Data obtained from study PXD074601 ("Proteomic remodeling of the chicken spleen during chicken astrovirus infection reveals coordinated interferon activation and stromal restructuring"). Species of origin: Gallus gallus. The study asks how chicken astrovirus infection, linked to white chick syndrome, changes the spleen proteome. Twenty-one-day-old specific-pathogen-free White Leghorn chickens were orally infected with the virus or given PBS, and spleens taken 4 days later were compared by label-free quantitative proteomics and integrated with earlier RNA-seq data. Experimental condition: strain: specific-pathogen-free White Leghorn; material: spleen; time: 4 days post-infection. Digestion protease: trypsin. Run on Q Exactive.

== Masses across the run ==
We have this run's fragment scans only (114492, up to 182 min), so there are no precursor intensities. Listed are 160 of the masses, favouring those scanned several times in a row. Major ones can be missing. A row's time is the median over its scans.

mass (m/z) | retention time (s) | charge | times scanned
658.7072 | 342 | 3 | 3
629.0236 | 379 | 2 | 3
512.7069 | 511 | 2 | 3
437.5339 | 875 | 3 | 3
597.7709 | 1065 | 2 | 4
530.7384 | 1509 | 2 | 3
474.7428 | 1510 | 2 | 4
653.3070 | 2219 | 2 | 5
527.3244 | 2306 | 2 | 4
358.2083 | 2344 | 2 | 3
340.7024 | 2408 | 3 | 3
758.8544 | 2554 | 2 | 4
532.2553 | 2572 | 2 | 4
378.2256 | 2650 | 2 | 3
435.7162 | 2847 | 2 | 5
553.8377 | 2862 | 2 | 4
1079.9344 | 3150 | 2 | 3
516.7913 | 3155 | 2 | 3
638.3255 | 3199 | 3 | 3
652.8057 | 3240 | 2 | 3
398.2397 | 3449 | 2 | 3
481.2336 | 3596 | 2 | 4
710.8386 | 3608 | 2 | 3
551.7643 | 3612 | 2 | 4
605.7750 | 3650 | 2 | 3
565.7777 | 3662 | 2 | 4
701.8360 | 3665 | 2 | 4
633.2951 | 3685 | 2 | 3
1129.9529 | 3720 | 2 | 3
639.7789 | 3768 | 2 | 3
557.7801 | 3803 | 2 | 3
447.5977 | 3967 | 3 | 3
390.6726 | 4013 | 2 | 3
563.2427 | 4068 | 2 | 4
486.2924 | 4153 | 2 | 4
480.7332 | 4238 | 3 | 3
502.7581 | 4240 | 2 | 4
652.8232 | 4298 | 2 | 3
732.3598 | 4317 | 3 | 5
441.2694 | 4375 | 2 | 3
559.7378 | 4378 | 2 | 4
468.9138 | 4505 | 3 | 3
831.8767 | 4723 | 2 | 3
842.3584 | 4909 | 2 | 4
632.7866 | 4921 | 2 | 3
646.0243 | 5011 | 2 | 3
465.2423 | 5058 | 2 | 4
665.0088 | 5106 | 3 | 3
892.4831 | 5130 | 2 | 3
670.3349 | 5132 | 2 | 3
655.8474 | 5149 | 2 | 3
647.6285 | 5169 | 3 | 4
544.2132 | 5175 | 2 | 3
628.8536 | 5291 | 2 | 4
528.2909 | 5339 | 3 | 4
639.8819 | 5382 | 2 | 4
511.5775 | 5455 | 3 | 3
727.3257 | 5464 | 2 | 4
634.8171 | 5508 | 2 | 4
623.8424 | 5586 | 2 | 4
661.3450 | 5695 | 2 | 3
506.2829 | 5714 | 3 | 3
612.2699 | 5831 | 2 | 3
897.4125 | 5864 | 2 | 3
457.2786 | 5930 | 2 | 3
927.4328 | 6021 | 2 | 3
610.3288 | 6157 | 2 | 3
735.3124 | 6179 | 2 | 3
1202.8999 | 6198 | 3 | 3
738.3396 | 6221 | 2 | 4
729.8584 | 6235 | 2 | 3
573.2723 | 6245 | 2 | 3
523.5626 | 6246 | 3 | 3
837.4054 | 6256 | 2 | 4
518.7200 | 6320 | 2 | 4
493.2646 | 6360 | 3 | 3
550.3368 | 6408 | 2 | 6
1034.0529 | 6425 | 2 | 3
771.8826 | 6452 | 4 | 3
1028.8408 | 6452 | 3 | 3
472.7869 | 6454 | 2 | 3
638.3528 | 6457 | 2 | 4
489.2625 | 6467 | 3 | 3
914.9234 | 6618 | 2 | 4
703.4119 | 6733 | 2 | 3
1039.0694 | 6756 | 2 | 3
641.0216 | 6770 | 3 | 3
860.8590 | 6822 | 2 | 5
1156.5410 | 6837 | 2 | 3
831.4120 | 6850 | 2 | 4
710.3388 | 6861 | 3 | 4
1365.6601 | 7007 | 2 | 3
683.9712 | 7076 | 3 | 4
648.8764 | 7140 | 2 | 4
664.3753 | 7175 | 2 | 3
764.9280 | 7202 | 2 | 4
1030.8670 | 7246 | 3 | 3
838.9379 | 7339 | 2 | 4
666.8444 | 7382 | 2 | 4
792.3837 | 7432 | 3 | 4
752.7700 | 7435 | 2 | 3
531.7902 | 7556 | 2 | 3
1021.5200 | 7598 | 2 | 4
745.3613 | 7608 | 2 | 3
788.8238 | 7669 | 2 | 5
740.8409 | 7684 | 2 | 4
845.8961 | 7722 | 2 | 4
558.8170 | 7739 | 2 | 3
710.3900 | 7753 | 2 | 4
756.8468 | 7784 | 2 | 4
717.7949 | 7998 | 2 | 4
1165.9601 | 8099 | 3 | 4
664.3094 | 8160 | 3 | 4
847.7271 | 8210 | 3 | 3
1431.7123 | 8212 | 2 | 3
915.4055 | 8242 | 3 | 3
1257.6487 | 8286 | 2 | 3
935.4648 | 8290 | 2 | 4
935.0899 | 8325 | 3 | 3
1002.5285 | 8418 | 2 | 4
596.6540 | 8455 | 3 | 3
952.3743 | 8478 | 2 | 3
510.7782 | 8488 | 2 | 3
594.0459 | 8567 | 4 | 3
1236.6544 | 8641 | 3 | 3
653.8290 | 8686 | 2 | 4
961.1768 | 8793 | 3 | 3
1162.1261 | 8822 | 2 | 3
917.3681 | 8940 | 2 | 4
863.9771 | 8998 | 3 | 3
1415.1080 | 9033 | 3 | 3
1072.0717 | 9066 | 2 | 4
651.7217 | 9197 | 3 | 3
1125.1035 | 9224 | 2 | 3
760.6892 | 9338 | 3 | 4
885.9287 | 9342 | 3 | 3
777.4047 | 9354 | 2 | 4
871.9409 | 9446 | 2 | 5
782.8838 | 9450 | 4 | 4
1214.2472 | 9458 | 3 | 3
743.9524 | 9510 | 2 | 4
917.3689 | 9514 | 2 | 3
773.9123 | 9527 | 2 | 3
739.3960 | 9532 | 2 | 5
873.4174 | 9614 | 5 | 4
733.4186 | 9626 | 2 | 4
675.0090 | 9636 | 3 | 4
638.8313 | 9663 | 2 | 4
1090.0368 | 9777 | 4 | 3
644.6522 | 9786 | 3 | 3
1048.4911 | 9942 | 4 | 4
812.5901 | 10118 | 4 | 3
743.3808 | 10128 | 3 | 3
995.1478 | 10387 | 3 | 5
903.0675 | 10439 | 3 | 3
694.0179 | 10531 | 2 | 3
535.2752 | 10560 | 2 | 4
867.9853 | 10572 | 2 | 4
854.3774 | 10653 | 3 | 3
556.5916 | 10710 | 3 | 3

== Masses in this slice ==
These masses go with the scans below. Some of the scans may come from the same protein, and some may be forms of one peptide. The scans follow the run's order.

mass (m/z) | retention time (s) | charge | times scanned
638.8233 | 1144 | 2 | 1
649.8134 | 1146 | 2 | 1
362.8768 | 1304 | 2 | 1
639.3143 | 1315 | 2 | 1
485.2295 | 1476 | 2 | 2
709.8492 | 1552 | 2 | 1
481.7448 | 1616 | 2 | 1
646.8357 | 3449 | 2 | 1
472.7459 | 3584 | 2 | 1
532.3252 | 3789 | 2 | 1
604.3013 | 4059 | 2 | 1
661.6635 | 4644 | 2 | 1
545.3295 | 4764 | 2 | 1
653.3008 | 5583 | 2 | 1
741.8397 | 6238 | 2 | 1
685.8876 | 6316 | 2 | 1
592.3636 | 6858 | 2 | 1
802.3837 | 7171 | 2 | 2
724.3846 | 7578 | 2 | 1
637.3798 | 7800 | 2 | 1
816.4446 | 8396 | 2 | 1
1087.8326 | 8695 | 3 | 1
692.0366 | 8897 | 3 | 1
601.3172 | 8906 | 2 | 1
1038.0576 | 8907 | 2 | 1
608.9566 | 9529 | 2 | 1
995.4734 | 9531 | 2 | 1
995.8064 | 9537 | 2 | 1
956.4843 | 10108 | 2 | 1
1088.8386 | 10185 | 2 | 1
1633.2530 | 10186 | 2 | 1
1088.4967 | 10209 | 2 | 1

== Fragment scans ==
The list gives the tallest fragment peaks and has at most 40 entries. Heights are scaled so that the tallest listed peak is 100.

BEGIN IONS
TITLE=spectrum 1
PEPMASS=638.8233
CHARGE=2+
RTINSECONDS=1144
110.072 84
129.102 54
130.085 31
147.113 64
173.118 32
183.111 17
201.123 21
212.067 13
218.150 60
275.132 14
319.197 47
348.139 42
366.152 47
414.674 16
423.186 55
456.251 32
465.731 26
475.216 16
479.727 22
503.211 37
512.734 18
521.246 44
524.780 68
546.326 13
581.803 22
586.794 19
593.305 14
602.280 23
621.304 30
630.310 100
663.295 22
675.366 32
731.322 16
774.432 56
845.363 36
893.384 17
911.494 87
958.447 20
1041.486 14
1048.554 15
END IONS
Peak annotations: {"110.072": "imm H", "129.102": "y1-H2O", "130.085": "y1-NH3", "147.113": "y1", "201.123": "y2-NH3", "212.067": "b2-NH3", "218.150": "y2", "319.197": "y3", "348.139": "b3-H2O", "366.152": "b3", "414.674": "b7-NH3++", "423.186": "b7++", "456.251": "y8++", "475.216": "a4", "479.727": "b8++", "503.211": "b4", "521.246": "b9-H2O++", "524.780": "y9++", "546.326": "y5", "581.803": "y10++", "602.280": "b5", "630.310": "prec-NH3++", "675.366": "y6", "731.322": "b6", "774.432": "y7", "845.363": "b7", "911.494": "y8", "958.447": "b8", "1041.486": "b9-H2O", "1048.554": "y9"}
Ranking:
#1 NNHHVENITAK	confident, 99%

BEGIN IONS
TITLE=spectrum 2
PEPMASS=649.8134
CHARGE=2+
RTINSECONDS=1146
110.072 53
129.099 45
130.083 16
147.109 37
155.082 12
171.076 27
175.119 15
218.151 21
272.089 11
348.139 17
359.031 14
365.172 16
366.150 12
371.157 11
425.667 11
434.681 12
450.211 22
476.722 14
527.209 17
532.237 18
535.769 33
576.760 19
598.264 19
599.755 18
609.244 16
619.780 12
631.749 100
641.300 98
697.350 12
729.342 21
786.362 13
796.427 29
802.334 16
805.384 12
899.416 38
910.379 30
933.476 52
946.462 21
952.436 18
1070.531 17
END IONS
Compared with scan 1, this peptide measures about 21.98 Da heavier. The peaks in common include that scan's b3 and y2. Moved by the same mass, divided by the ion's charge: scan 1's y6 to 697.350, y7 to 796.427, y8 to 933.476, y9 to 1070.531, y9++ to 535.769.
Peak annotations: {"110.072": "imm H", "218.151": "y2", "348.139": "b3-H2O", "366.150": "b3", "425.667": "b7-NH3++", "532.237": "b9-H2O++", "535.769": "y9++", "576.760": "b10++", "641.300": "prec-NH3++", "697.350": "y6", "796.427": "y7", "933.476": "y8", "1070.531": "y9"}
Ranking:
#1 NNHHVENITAK + a sodium ion in place of a proton (+21.982 Da) (site open)	probable, 90%

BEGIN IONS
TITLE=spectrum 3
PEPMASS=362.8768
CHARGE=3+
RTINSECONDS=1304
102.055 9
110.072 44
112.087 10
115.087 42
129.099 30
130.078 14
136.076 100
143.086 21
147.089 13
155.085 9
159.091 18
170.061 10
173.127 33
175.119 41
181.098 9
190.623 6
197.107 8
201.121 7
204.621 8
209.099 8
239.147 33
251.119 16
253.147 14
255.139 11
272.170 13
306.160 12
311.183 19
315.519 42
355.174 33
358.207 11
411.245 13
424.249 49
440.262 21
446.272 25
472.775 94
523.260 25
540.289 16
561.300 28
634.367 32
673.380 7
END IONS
Peak annotations: {"112.087": "imm R-NH3", "115.087": "a2", "175.119": "y1", "272.170": "y2", "311.183": "int PGR", "315.519": "y9+++", "424.249": "y8++", "440.262": "y4", "472.775": "y9++", "634.367": "y6"}
Ranking:
#1 AAPGRPPPAPR	confident, 99%

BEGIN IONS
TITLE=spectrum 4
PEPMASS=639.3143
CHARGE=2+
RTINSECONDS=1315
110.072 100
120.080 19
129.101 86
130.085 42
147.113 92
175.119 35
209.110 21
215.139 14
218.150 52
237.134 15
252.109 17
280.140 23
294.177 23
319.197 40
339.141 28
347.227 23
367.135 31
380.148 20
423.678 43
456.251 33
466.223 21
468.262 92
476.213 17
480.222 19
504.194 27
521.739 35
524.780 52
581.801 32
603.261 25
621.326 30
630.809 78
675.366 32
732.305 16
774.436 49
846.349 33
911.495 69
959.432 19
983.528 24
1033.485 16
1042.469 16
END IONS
Compared with scan 1, the neutral mass is about 0.98 Da heavier. The peaks in common include scan 1's y2, y3, y6, y7, y8, y8++, y9++ and y10++. Shifted by that mass: scan 1's b3 to 367.135, b4 to 504.194, b5 to 603.261, b6 to 732.305, b7 to 846.349.
Peak annotations: {"110.072": "imm H", "129.101": "y1-H2O", "130.085": "y1-NH3", "147.113": "y1", "215.139": "int IT", "218.150": "y2", "237.134": "int HV", "252.109": "int NH", "319.197": "y3", "339.141": "a3", "367.135": "b3", "423.678": "b7++", "456.251": "y8++", "480.222": "b8++", "504.194": "b4", "521.739": "b9-H2O++", "524.780": "y9++", "581.801": "y10++", "603.261": "b5", "630.809": "prec-NH3++", "675.366": "y6", "732.305": "b6", "774.436": "y7", "846.349": "b7", "911.495": "y8", "959.432": "b8", "1042.469": "b9-H2O"}
Ranking:
#1 N(deam)NHHVENITAK	probable, 90%
#2 NN(deam)HHVENITAK	unlikely, 10%

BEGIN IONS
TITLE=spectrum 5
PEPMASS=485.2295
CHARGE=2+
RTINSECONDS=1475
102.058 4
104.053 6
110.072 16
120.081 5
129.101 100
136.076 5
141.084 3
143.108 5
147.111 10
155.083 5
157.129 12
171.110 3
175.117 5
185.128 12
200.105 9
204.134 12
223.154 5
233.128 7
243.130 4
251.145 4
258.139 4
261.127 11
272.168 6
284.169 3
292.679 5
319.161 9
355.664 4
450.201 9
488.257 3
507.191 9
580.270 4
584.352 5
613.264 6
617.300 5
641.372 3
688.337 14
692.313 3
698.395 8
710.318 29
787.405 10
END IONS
Peak annotations: {"104.053": "imm M", "129.101": "y1-H2O", "136.076": "imm Y", "147.111": "y1", "204.134": "y2", "319.161": "y3", "355.664": "y6++", "450.201": "y4", "507.191": "int PYMD", "613.264": "y5", "692.313": "y6-H2O", "710.318": "y6"}
Ranking:
#1 MKPYMDGK	confident, 99%

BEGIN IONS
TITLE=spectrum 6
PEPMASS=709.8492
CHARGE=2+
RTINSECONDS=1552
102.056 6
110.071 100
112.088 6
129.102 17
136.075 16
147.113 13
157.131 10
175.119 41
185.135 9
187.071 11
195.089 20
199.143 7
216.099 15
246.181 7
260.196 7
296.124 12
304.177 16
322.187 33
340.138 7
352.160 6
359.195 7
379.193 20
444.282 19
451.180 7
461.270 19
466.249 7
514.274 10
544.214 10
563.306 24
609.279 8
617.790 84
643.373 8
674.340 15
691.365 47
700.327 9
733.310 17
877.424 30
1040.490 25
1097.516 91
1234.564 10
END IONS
Peak annotations: {"110.071": "imm H", "112.088": "imm R-NH3", "136.075": "imm Y", "157.131": "a2", "175.119": "y1", "187.071": "int AD", "195.089": "int HG", "304.177": "b3-H2O", "322.187": "b3", "466.249": "y4", "563.306": "y5", "609.279": "y11-NH3++", "617.790": "y11++", "674.340": "y12++", "691.365": "y6", "877.424": "y8", "1040.490": "y9", "1097.516": "y10", "1234.564": "y11"}
Ranking:
#1 ALHGYADQPGPHR	confident, 99%

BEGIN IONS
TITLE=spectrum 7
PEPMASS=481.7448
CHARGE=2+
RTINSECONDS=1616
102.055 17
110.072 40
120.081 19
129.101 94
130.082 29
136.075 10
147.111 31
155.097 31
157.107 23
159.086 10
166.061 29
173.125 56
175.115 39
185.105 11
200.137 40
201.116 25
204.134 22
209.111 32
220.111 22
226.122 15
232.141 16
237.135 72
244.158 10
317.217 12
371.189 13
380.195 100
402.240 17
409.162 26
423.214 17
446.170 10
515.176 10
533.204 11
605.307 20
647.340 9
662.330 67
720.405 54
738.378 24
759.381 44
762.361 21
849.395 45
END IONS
Peak annotations: {"129.101": "y1-H2O", "147.111": "y1", "204.134": "y2", "317.217": "y3", "647.340": "y6", "762.361": "y7", "849.395": "y8"}
Ranking:
#1 LSDDNTIGK	probable, 90%

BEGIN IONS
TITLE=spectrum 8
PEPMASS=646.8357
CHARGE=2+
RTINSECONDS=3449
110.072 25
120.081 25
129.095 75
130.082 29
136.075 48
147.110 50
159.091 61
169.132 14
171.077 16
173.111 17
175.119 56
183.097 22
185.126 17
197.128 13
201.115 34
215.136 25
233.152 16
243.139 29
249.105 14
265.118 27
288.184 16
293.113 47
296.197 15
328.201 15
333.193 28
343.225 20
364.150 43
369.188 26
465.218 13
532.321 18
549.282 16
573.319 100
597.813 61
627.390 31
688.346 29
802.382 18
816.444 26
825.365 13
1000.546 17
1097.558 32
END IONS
Peak annotations: {"136.075": "imm Y", "175.119": "y1", "265.118": "a2", "293.113": "b2", "328.201": "y3-NH3", "364.150": "b3", "573.319": "y5", "688.346": "y6", "816.444": "y7"}
Ranking:
#1 YEALKDPMVAR	confident, 99%

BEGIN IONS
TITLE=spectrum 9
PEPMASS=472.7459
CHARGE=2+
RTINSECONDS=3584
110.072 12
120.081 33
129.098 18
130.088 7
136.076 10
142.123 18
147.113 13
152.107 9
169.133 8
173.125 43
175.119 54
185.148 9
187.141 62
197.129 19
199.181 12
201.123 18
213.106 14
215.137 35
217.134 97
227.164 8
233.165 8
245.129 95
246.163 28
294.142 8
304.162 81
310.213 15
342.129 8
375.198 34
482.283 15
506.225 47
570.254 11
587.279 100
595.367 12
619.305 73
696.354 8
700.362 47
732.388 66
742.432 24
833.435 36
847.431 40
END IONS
Peak annotations: {"120.081": "imm F", "175.119": "y1", "217.134": "a2", "245.129": "b2", "294.142": "y5++", "342.129": "int PDE", "375.198": "y3", "570.254": "y5-NH3", "587.279": "y5", "700.362": "y6", "847.431": "y7"}
Ranking:
#1 PFLPDEAR	confident, 99%

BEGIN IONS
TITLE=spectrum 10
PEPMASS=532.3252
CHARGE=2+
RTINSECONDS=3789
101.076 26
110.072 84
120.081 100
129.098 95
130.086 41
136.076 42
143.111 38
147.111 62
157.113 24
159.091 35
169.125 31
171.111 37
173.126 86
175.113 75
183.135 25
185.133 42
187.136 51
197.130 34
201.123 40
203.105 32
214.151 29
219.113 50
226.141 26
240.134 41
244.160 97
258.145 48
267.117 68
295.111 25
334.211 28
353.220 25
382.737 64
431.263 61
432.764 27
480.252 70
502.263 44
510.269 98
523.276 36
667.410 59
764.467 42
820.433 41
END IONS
Peak annotations: {"130.086": "y1-NH3", "147.111": "y1", "173.126": "a2", "201.123": "b2", "334.211": "y6++", "382.737": "y7++", "431.263": "y8++", "667.410": "y6", "764.467": "y7"}
Ranking:
#1 SLPPPPLVNK isolated at M+2	likely, 65%

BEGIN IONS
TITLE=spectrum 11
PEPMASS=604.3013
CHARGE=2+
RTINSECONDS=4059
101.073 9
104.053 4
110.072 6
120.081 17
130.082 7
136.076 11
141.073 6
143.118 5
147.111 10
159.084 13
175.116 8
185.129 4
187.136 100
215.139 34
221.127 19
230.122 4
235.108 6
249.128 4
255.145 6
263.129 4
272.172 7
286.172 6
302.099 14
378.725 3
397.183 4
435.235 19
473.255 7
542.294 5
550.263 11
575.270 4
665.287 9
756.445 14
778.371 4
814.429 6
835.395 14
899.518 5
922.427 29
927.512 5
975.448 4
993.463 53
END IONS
Peak annotations: {"136.076": "imm Y", "175.116": "y1", "185.129": "int LA", "215.139": "b2", "255.145": "y2-NH3", "272.172": "y2", "435.235": "y3", "550.263": "y4", "665.287": "y5", "778.371": "y6", "835.395": "y7", "922.427": "y8", "975.448": "y9-H2O", "993.463": "y9"}
Ranking:
#1 TLASGLDDYPR	confident, 99%

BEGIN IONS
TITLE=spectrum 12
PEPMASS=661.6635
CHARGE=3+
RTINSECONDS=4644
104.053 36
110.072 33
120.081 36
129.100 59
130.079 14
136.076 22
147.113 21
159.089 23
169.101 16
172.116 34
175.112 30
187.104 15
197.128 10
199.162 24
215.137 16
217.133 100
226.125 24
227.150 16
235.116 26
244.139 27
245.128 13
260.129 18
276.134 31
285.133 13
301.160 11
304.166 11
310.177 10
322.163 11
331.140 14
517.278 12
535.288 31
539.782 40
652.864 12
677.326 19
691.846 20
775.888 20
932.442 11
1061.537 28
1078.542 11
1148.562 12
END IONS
Peak annotations: {"104.053": "imm M", "110.072": "imm H", "136.076": "imm Y", "147.113": "y1", "159.089": "imm W", "217.133": "a2", "245.128": "b2", "304.166": "a3", "310.177": "y2", "517.278": "y4-H2O", "535.288": "y4", "691.846": "y12++", "775.888": "y14++", "1061.537": "y9", "1148.562": "y10"}
Ranking:
#1 MISTPAPHSPWTAAPQYK	probable, 90%

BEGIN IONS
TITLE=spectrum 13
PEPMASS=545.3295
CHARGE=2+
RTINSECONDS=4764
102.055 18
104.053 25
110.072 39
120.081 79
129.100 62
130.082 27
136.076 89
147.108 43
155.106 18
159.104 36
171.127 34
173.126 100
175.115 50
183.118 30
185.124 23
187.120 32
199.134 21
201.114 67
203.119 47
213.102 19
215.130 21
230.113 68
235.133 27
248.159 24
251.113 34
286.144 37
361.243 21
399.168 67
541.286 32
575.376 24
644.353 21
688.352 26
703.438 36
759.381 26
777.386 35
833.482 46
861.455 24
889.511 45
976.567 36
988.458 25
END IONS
Peak annotations: {"173.126": "a2", "248.159": "y2", "361.243": "y3", "575.376": "y5", "703.438": "y6", "976.567": "y9"}
Ranking:
#1 LSSVQTLLTK	probable, 90%

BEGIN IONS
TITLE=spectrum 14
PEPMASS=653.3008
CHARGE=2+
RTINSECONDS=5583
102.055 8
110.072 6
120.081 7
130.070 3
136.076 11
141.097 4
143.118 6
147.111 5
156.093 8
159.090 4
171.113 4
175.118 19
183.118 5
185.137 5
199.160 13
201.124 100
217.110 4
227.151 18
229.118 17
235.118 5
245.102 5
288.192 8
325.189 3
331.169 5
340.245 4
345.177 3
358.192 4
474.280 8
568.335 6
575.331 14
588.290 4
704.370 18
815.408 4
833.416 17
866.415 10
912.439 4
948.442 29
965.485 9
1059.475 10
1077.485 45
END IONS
Peak annotations: {"102.055": "imm E", "159.090": "imm W", "175.118": "y1", "201.124": "a2", "229.118": "b2", "474.280": "y3", "575.331": "y4", "704.370": "y5", "815.408": "y6-H2O", "833.416": "y6", "948.442": "y7", "1059.475": "y8-H2O", "1077.485": "y8"}
Ranking:
#1 DIEDEETWIR	confident, 99%

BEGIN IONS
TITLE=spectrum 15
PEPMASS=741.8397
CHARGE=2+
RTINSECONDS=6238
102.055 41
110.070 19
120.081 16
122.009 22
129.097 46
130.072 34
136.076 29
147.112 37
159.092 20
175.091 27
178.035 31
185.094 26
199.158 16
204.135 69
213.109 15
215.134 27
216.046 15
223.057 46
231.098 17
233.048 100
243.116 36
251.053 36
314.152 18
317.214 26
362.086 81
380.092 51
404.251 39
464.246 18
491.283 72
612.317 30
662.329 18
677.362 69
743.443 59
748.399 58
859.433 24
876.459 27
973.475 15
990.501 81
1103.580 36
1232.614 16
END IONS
Peak annotations: {"102.055": "imm E", "122.009": "a1", "147.112": "y1", "159.092": "imm W", "204.135": "y2", "223.057": "a2", "231.098": "int TE", "251.053": "b2", "362.086": "b3-H2O", "380.092": "b3", "404.251": "y4", "491.283": "y5", "677.362": "y6", "748.399": "y7", "859.433": "y8-NH3", "876.459": "y8", "973.475": "y9-NH3", "990.501": "y9", "1103.580": "y10"}
Ranking:
#1 C(mmts)TELNQAWSSLGK	confident, 99%

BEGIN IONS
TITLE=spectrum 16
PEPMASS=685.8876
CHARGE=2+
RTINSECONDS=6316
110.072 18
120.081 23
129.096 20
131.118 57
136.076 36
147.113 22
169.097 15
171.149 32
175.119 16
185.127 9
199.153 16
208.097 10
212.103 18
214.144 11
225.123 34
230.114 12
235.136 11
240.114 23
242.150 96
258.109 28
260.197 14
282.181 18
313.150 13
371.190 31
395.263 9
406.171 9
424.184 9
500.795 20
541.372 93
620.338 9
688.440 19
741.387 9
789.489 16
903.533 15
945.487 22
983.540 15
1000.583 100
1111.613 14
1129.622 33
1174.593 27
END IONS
Peak annotations: {"120.081": "imm F", "147.113": "y1", "169.097": "int PA", "185.127": "int AL", "212.103": "int PN", "225.123": "b2-NH3", "230.114": "int QE-CO", "242.150": "b2", "258.109": "int QE", "260.197": "y2", "282.181": "int PAL", "313.150": "int PNT", "371.190": "b3", "395.263": "int PALL", "500.795": "y9++", "541.372": "y5", "620.338": "y11-H2O++", "688.440": "y6", "789.489": "y7", "903.533": "y8", "1000.583": "y9", "1111.613": "y10-H2O", "1129.622": "y10"}
Ranking:
#1 IQEPNTFPALLK	confident, 99%

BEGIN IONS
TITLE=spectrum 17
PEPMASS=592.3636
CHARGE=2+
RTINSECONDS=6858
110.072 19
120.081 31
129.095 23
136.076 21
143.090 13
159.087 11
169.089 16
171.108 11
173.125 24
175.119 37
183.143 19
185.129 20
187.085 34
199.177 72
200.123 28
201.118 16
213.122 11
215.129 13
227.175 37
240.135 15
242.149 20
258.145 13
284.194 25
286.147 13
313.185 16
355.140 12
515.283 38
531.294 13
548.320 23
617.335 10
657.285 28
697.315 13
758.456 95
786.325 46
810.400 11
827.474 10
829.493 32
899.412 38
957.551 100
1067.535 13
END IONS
Peak annotations: {"136.076": "imm Y", "175.119": "y1", "227.175": "b2", "240.135": "int AAP", "242.149": "int LGA", "284.194": "b3", "313.185": "int LGAA", "531.294": "y4-NH3", "548.320": "y4", "758.456": "y6", "829.493": "y7", "957.551": "y9"}
Ranking:
#1 LLGAAPLPYLR	confident, 99%
Further peaks fit a co-eluting peptide: ISGLIYEETR/2 at m/z 590.81, with b3 258.145, y5 697.315, y6 810.400, y9 1067.535

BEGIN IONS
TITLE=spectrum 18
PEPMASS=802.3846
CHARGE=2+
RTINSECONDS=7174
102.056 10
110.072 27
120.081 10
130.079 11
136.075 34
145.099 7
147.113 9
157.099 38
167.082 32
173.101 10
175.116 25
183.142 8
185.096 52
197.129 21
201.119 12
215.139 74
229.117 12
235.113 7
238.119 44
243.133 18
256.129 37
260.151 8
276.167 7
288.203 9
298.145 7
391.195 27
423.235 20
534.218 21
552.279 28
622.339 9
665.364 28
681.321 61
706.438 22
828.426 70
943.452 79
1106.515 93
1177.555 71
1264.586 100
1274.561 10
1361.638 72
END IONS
Peak annotations: {"102.056": "a1", "120.081": "imm F", "136.075": "imm Y", "215.139": "a2", "238.119": "int PSA-H2O", "243.133": "b2", "256.129": "int PSA", "276.167": "y2", "423.235": "y3", "534.218": "int PSAYD", "552.279": "y4", "665.364": "y5", "681.321": "y11++", "828.426": "y6", "943.452": "y7", "1106.515": "y8", "1177.555": "y9", "1264.586": "y10", "1361.638": "y11"}
Ranking:
#1 ELPSAYDYIEFTR	confident, 99%

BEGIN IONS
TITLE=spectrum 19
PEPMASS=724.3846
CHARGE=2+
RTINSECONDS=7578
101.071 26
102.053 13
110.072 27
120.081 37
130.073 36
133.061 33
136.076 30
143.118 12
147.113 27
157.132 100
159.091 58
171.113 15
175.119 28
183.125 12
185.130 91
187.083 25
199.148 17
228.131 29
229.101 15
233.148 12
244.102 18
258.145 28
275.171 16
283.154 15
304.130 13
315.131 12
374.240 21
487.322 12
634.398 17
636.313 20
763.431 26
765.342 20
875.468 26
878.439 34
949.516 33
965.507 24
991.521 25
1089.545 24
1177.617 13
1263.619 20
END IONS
Peak annotations: {"101.071": "imm Q", "120.081": "imm F", "147.113": "y1", "157.132": "a2", "159.091": "imm W", "185.130": "b2", "258.145": "y2-NH3", "275.171": "y2", "315.131": "int ADQ", "374.240": "y3", "487.322": "y4", "634.398": "y5", "763.431": "y6", "949.516": "y7", "1263.619": "y10"}
Ranking:
#1 ALADQWEFLVQK	confident, 99%

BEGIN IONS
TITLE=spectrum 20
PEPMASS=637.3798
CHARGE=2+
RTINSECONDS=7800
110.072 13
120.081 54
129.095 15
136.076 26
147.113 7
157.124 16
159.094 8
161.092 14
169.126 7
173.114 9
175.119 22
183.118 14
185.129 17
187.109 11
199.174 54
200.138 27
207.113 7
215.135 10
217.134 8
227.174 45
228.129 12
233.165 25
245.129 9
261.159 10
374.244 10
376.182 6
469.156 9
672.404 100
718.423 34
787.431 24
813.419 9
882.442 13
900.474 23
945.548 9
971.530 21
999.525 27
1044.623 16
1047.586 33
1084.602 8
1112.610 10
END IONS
Peak annotations: {"120.081": "imm F", "175.119": "y1", "227.174": "b2", "374.244": "b3", "672.404": "y6", "787.431": "y7", "1047.586": "y9"}
Ranking:
#1 ILFIDPSLTVR	confident, 99%

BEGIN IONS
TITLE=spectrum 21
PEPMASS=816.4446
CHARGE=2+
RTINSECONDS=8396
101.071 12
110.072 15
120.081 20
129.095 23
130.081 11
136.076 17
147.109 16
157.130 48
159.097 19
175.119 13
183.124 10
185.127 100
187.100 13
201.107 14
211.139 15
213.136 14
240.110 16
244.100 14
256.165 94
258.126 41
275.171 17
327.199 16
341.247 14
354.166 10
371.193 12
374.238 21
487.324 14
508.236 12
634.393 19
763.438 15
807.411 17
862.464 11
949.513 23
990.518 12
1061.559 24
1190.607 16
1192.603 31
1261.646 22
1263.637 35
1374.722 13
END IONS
Compared with scan 19, this peptide measures about 184.12 Da heavier. The peaks in common include scan 19's y2, y3, y4, y5, y6, y7 and y10.
Peak annotations: {"101.071": "imm Q", "120.081": "imm F", "185.127": "b2", "256.165": "b3", "275.171": "y2", "374.238": "y3", "487.324": "y4", "634.393": "y5", "763.438": "y6", "949.513": "y7", "1192.603": "y9", "1263.637": "y10"}
Ranking:
#1 LAALADQWEFLVQK	confident, 99%
Further peaks fit a co-eluting peptide: QEIAEAQQLIAIC(mmts)R/2 at m/z 816.41, with y1 175.119, b3 371.193, y4 508.236, y7 862.464, y8 990.518, y9 1061.559, y10 1190.607, y11 1261.646, y12 1374.722

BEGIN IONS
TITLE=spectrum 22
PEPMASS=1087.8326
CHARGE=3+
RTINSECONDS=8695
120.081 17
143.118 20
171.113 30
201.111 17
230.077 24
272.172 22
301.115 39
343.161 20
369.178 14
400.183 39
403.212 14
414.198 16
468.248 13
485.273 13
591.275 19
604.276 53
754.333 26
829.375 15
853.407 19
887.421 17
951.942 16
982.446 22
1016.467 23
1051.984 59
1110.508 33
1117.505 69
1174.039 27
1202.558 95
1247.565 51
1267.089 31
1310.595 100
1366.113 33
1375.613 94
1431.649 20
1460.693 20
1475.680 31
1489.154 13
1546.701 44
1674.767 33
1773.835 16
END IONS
Peak annotations: {"143.118": "a2", "171.113": "b2", "230.077": "int ND", "272.172": "y2", "301.115": "int AND", "343.161": "int NDL", "400.183": "b4", "403.212": "y3", "414.198": "int ANDL", "591.275": "y5", "754.333": "y6", "829.375": "y14-NH3++", "853.407": "y7", "887.421": "y15++", "951.942": "y16++", "982.446": "y8", "1016.467": "y17++", "1051.984": "y18++", "1110.508": "y9", "1117.505": "y19++", "1174.039": "y20++", "1202.558": "y21++", "1247.565": "y10", "1267.089": "y22++", "1310.595": "y23++", "1366.113": "y24-H2O++", "1431.649": "y25++", "1475.680": "y12", "1489.154": "y26++", "1546.701": "y13", "1674.767": "y14", "1773.835": "y15"}
Ranking:
#1 VANDLESEGLMAEEVQAVEHQEVYGMMPR	confident, 99%

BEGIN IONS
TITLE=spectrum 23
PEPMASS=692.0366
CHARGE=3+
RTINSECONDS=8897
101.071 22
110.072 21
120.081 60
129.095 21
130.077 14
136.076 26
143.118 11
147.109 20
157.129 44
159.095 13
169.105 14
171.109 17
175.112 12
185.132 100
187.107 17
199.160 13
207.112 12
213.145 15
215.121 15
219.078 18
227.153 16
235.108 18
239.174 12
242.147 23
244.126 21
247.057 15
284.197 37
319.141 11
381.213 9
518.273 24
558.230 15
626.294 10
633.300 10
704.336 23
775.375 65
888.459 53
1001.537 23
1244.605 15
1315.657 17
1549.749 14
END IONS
Peak annotations: {"101.071": "imm Q", "110.072": "imm H", "120.081": "imm F", "136.076": "imm Y", "185.132": "b2", "207.112": "int SF-CO", "235.108": "int SF", "242.147": "int LQ", "284.197": "b3", "381.213": "y3", "518.273": "y4", "633.300": "y5", "704.336": "y6", "775.375": "y7", "888.459": "y8", "1001.537": "y9", "1244.605": "y11", "1315.657": "y12", "1549.749": "y14"}
Ranking:
#1 IAVLQSFADQLIAADHYAK	confident, 99%

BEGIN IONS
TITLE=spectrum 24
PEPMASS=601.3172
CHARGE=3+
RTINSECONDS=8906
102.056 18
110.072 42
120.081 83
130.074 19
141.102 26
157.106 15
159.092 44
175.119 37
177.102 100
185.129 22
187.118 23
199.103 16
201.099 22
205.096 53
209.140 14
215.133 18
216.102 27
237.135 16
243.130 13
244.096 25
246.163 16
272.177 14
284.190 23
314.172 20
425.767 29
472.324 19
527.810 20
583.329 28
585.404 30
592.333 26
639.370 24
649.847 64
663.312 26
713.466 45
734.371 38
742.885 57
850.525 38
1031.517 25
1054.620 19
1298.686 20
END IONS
Peak annotations: {"102.056": "imm E", "110.072": "imm H", "120.081": "imm F", "159.092": "imm W", "175.119": "y1", "177.102": "a2", "185.129": "int LA", "205.096": "b2", "425.767": "y7++", "472.324": "y4", "527.810": "y9++", "583.329": "y10-H2O++", "585.404": "y5", "592.333": "y10++", "649.847": "y11++", "713.466": "y6", "734.371": "y12-NH3++", "742.885": "y12++", "850.525": "y7", "1054.620": "y9", "1298.686": "y11"}
Ranking:
#1 GFLWDEGFHQLLLAR	confident, 99%

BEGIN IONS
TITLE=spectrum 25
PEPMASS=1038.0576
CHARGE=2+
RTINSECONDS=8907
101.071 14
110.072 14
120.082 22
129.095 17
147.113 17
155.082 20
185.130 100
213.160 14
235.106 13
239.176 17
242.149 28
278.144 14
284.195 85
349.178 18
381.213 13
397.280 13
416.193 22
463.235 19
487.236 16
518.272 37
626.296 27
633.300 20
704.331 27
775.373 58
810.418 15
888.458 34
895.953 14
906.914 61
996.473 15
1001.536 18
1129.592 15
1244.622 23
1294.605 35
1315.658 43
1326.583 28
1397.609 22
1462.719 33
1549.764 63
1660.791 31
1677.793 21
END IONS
Peak annotations: {"101.071": "imm Q", "110.072": "imm H", "120.082": "imm F", "147.113": "y1", "185.130": "b2", "213.160": "int VL", "235.106": "int SF", "242.149": "int LQ", "284.195": "b3", "381.213": "y3", "397.280": "b4", "518.272": "y4", "633.300": "y5", "704.331": "y6", "775.373": "y7", "888.458": "y8", "895.953": "y16++", "1001.536": "y9", "1129.592": "y10", "1244.622": "y11", "1315.658": "y12", "1462.719": "y13", "1549.764": "y14", "1660.791": "y15-NH3", "1677.793": "y15"}
Ranking:
#1 IAVLQSFADQLIAADHYAK isolated at M+1	confident, 99%

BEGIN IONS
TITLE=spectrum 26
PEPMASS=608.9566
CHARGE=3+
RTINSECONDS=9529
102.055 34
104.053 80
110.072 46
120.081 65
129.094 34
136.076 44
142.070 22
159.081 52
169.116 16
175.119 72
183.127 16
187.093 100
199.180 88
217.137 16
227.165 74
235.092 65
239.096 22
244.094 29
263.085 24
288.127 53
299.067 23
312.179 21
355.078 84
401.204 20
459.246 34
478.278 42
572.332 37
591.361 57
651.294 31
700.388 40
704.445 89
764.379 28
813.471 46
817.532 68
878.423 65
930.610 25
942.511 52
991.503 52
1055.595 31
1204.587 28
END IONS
Peak annotations: {"102.055": "imm E", "104.053": "imm M", "110.072": "imm H", "120.081": "imm F", "175.119": "y1", "235.092": "a2", "263.085": "b2", "312.179": "y2", "459.246": "y3", "572.332": "y4", "700.388": "y5", "813.471": "y6", "942.511": "y7", "1055.595": "y8", "1204.587": "y9"}
Ranking:
#1 MMLDQC(mmts)LELQLFHR isolated at M+2	confident, 99%

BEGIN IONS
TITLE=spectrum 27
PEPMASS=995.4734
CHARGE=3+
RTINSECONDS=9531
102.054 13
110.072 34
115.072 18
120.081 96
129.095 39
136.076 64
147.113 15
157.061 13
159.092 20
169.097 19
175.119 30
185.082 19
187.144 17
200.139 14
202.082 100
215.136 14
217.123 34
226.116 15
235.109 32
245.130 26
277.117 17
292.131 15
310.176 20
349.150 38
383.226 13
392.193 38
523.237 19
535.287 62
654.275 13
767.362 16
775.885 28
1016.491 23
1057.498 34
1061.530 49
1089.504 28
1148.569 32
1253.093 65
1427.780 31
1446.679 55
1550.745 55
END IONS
Peak annotations: {"102.054": "imm E", "110.072": "imm H", "120.081": "imm F", "136.076": "imm Y", "147.113": "y1", "159.092": "imm W", "169.097": "int PA", "202.082": "b2", "226.116": "int PQ", "245.130": "int PF", "277.117": "int FE", "292.131": "int QY", "310.176": "y2", "349.150": "b3", "392.193": "int PFF", "523.237": "int PFFM", "535.287": "y4", "654.275": "int PFFMM", "767.362": "int PFFMMI", "775.885": "y14++", "1057.498": "y19++", "1061.530": "y9", "1148.569": "y10", "1253.093": "y22++", "1550.745": "y14"}
Ranking:
#1 SNFEPFFMMISTPAPHSPWTAAPQYK isolated at M+2	probable, 90%

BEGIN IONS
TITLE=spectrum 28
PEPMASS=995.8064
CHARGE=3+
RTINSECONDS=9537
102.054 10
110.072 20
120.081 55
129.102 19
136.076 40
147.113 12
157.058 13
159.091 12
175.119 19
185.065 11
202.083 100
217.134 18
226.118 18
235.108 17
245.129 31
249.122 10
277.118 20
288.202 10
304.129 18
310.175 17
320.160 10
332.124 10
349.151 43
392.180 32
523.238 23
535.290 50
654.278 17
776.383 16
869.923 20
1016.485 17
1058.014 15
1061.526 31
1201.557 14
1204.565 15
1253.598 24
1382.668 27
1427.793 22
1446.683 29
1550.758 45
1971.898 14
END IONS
Peak annotations: {"102.054": "imm E", "110.072": "imm H", "120.081": "imm F", "129.102": "y1-H2O", "136.076": "imm Y", "147.113": "y1", "159.091": "imm W", "202.083": "b2", "217.134": "int PF-CO", "226.118": "int PQ", "245.129": "int PF", "249.122": "int FE-CO", "277.118": "int FE", "310.175": "y2", "332.124": "b3-NH3", "349.151": "b3", "523.238": "int PFFM", "535.290": "y4", "654.278": "int PFFMM", "869.923": "y16++", "1061.526": "y9", "1204.565": "y21++", "1382.668": "y12", "1550.758": "y14"}
Ranking:
#1 SNFEPFFMMISTPAPHSPWTAAPQYK isolated at M+3	probable, 90%

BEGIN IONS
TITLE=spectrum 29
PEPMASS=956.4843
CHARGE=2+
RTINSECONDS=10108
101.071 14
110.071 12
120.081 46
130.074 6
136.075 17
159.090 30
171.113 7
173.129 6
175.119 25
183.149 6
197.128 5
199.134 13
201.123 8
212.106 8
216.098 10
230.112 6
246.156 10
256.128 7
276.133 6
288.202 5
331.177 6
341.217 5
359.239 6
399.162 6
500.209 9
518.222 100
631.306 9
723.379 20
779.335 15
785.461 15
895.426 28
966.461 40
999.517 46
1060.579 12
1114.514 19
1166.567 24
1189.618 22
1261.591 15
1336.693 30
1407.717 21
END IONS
Peak annotations: {"101.071": "a2", "120.081": "imm F", "175.119": "y1", "212.106": "b3-H2O", "230.112": "b3", "246.156": "y2", "359.239": "y3", "785.461": "y7", "1060.579": "y9", "1189.618": "y10", "1336.693": "y11", "1407.717": "y12"}
Ranking:
#1 AGTFQAFEQFGQQLLAR	probable, 90%

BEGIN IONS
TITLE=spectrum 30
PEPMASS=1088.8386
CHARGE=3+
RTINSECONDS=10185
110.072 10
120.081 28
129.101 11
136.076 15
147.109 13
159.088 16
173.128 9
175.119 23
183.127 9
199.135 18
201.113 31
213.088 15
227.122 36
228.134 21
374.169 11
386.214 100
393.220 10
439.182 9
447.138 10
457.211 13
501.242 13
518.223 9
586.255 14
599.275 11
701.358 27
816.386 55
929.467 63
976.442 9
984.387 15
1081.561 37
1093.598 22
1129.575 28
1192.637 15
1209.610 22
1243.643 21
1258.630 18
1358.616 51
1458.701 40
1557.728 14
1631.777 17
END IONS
Peak annotations: {"120.081": "imm F", "136.076": "imm Y", "173.128": "a2", "175.119": "y1", "213.088": "int PD", "374.169": "int PEF", "386.214": "y3", "439.182": "int EPDP", "457.211": "int DLPM", "501.242": "y4", "518.223": "b5-H2O", "586.255": "int PMVEE", "701.358": "y6", "816.386": "y7", "929.467": "y8", "1129.575": "y10", "1258.630": "y11", "1631.777": "y14"}
Ranking:
#1 SLGYDLPMVEEGEPDPEFESILDTVDPNR isolated at M+1	probable, 90%

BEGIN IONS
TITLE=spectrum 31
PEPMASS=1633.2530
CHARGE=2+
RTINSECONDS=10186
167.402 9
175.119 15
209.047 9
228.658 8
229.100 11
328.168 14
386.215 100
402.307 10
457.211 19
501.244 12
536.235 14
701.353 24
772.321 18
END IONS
Peak annotations: {"175.119": "y1", "229.100": "int PM", "328.168": "int PMV", "386.215": "y3", "457.211": "int DLPM", "501.244": "y4", "536.235": "b5", "701.353": "y6"}
Ranking:
#1 SLGYDLPMVEEGEPDPEFESILDTVDPNR isolated at M+2	possible, 60%

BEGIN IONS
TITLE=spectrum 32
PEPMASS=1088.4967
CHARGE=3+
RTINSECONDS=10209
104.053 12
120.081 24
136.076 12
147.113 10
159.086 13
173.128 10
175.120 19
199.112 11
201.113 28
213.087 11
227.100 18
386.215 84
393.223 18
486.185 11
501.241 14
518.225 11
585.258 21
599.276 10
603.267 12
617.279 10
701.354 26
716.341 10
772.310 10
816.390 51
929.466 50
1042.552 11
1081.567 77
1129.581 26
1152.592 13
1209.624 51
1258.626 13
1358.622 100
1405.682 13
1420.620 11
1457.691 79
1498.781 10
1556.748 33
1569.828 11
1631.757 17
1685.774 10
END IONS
Peak annotations: {"104.053": "imm M", "120.081": "imm F", "136.076": "imm Y", "173.128": "a2", "175.120": "y1", "386.215": "y3", "501.241": "y4", "518.225": "b5-H2O", "701.354": "y6", "816.390": "y7", "929.466": "y8", "1042.552": "y9", "1129.581": "y10", "1258.626": "y11", "1405.682": "y12", "1420.620": "b13"}
Ranking:
#1 SLGYDLPMVEEGEPDPEFESILDTVDPNR	probable, 90%

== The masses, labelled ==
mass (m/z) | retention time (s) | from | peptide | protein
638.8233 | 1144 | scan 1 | NNHHVENITAK | SPTAN1
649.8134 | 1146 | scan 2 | NNHHVENITAK with a sodium ion in place of a proton (+21.982 Da) (unlocalised) | SPTAN1
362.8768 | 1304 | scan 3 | AAPGRPPPAPR | MOGS
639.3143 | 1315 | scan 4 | N(deam)NHHVENITAK (site uncertain) | SPTAN1
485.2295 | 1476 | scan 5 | MKPYMDGK | SPTAN1
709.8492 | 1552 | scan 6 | ALHGYADQPGPHR | MOGS
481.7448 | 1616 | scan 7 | LSDDNTIGK | SPTAN1
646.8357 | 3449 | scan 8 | YEALKDPMVAR | SPTAN1
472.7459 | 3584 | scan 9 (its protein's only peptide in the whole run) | PFLPDEAR | NDUFC2 (rests on one peptide)
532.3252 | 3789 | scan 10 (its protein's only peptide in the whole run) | SLPPPPLVNK isolated at M+2 (uncertain) | NDUFC2, if the peptide is right (rests on one peptide)
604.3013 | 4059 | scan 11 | TLASGLDDYPR | MOGS
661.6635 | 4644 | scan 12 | MISTPAPHSPWTAAPQYK | GNS
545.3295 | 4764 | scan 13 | LSSVQTLLTK | SPTAN1
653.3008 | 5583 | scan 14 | DIEDEETWIR | SPTAN1
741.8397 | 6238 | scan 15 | C(mmts)TELNQAWSSLGK | SPTAN1
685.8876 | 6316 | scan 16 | IQEPNTFPALLK | GNS
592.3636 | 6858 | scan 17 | LLGAAPLPYLR | MOGS
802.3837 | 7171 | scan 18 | ELPSAYDYIEFTR | SPTAN1
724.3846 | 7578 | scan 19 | ALADQWEFLVQK | SPTAN1
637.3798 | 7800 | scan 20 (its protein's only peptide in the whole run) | ILFIDPSLTVR | AGR2 (rests on one peptide)
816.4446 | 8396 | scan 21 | LAALADQWEFLVQK | SPTAN1
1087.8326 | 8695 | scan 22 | VANDLESEGLMAEEVQAVEHQEVYGMMPR | SPTAN1
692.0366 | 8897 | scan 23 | IAVLQSFADQLIAADHYAK | SPTAN1
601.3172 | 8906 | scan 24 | GFLWDEGFHQLLLAR | MOGS
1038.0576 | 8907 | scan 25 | IAVLQSFADQLIAADHYAK isolated at M+1 | SPTAN1
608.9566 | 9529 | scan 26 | MMLDQC(mmts)LELQLFHR isolated at M+2 | SPTAN1
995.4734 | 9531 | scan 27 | SNFEPFFMMISTPAPHSPWTAAPQYK isolated at M+2 | GNS
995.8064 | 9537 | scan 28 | SNFEPFFMMISTPAPHSPWTAAPQYK isolated at M+3 | GNS
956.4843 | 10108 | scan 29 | AGTFQAFEQFGQQLLAR | SPTAN1
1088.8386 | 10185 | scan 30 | SLGYDLPMVEEGEPDPEFESILDTVDPNR isolated at M+1 | SPTAN1
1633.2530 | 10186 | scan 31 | SLGYDLPMVEEGEPDPEFESILDTVDPNR isolated at M+2 (uncertain) | SPTAN1, if the peptide is right
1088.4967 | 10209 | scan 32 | SLGYDLPMVEEGEPDPEFESILDTVDPNR | SPTAN1

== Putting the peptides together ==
- Scans 1, 2, 4, 5, 7, 8, 13, 14, 15, 18, 19, 21, 22, 23, 25, 26, 29, 30 and 32: 15 peptides of Spectrin alpha chain, non-erythrocytic 1 (SPTAN1, P07751). These scans cover residues 766-776, 792-801, 1153-1181, 1314-1326, 1392-1408, 1439-1452, 1501-1519, 1638-1651, 1835-1843, 1945-1955, 2013-2022, 2359-2387, 2450-2457 and 2460-2472 of its 2477 residues. Scan 31 may belong here too.
- Scans 3, 6, 11, 17 and 24: 5 peptides of Mannosyl-oligosaccharide glucosidase (MOGS, A0A8V0XKB2). These scans cover residues 426-440, 501-511, 553-563, 645-655 and 748-760 of its 820 residues.
- Scans 12, 16, 27 and 28: 3 peptides of N-acetylglucosamine-6-sulfatase (GNS, F1NI04). These scans cover residues 110-121 and 204-229 of its 538 residues.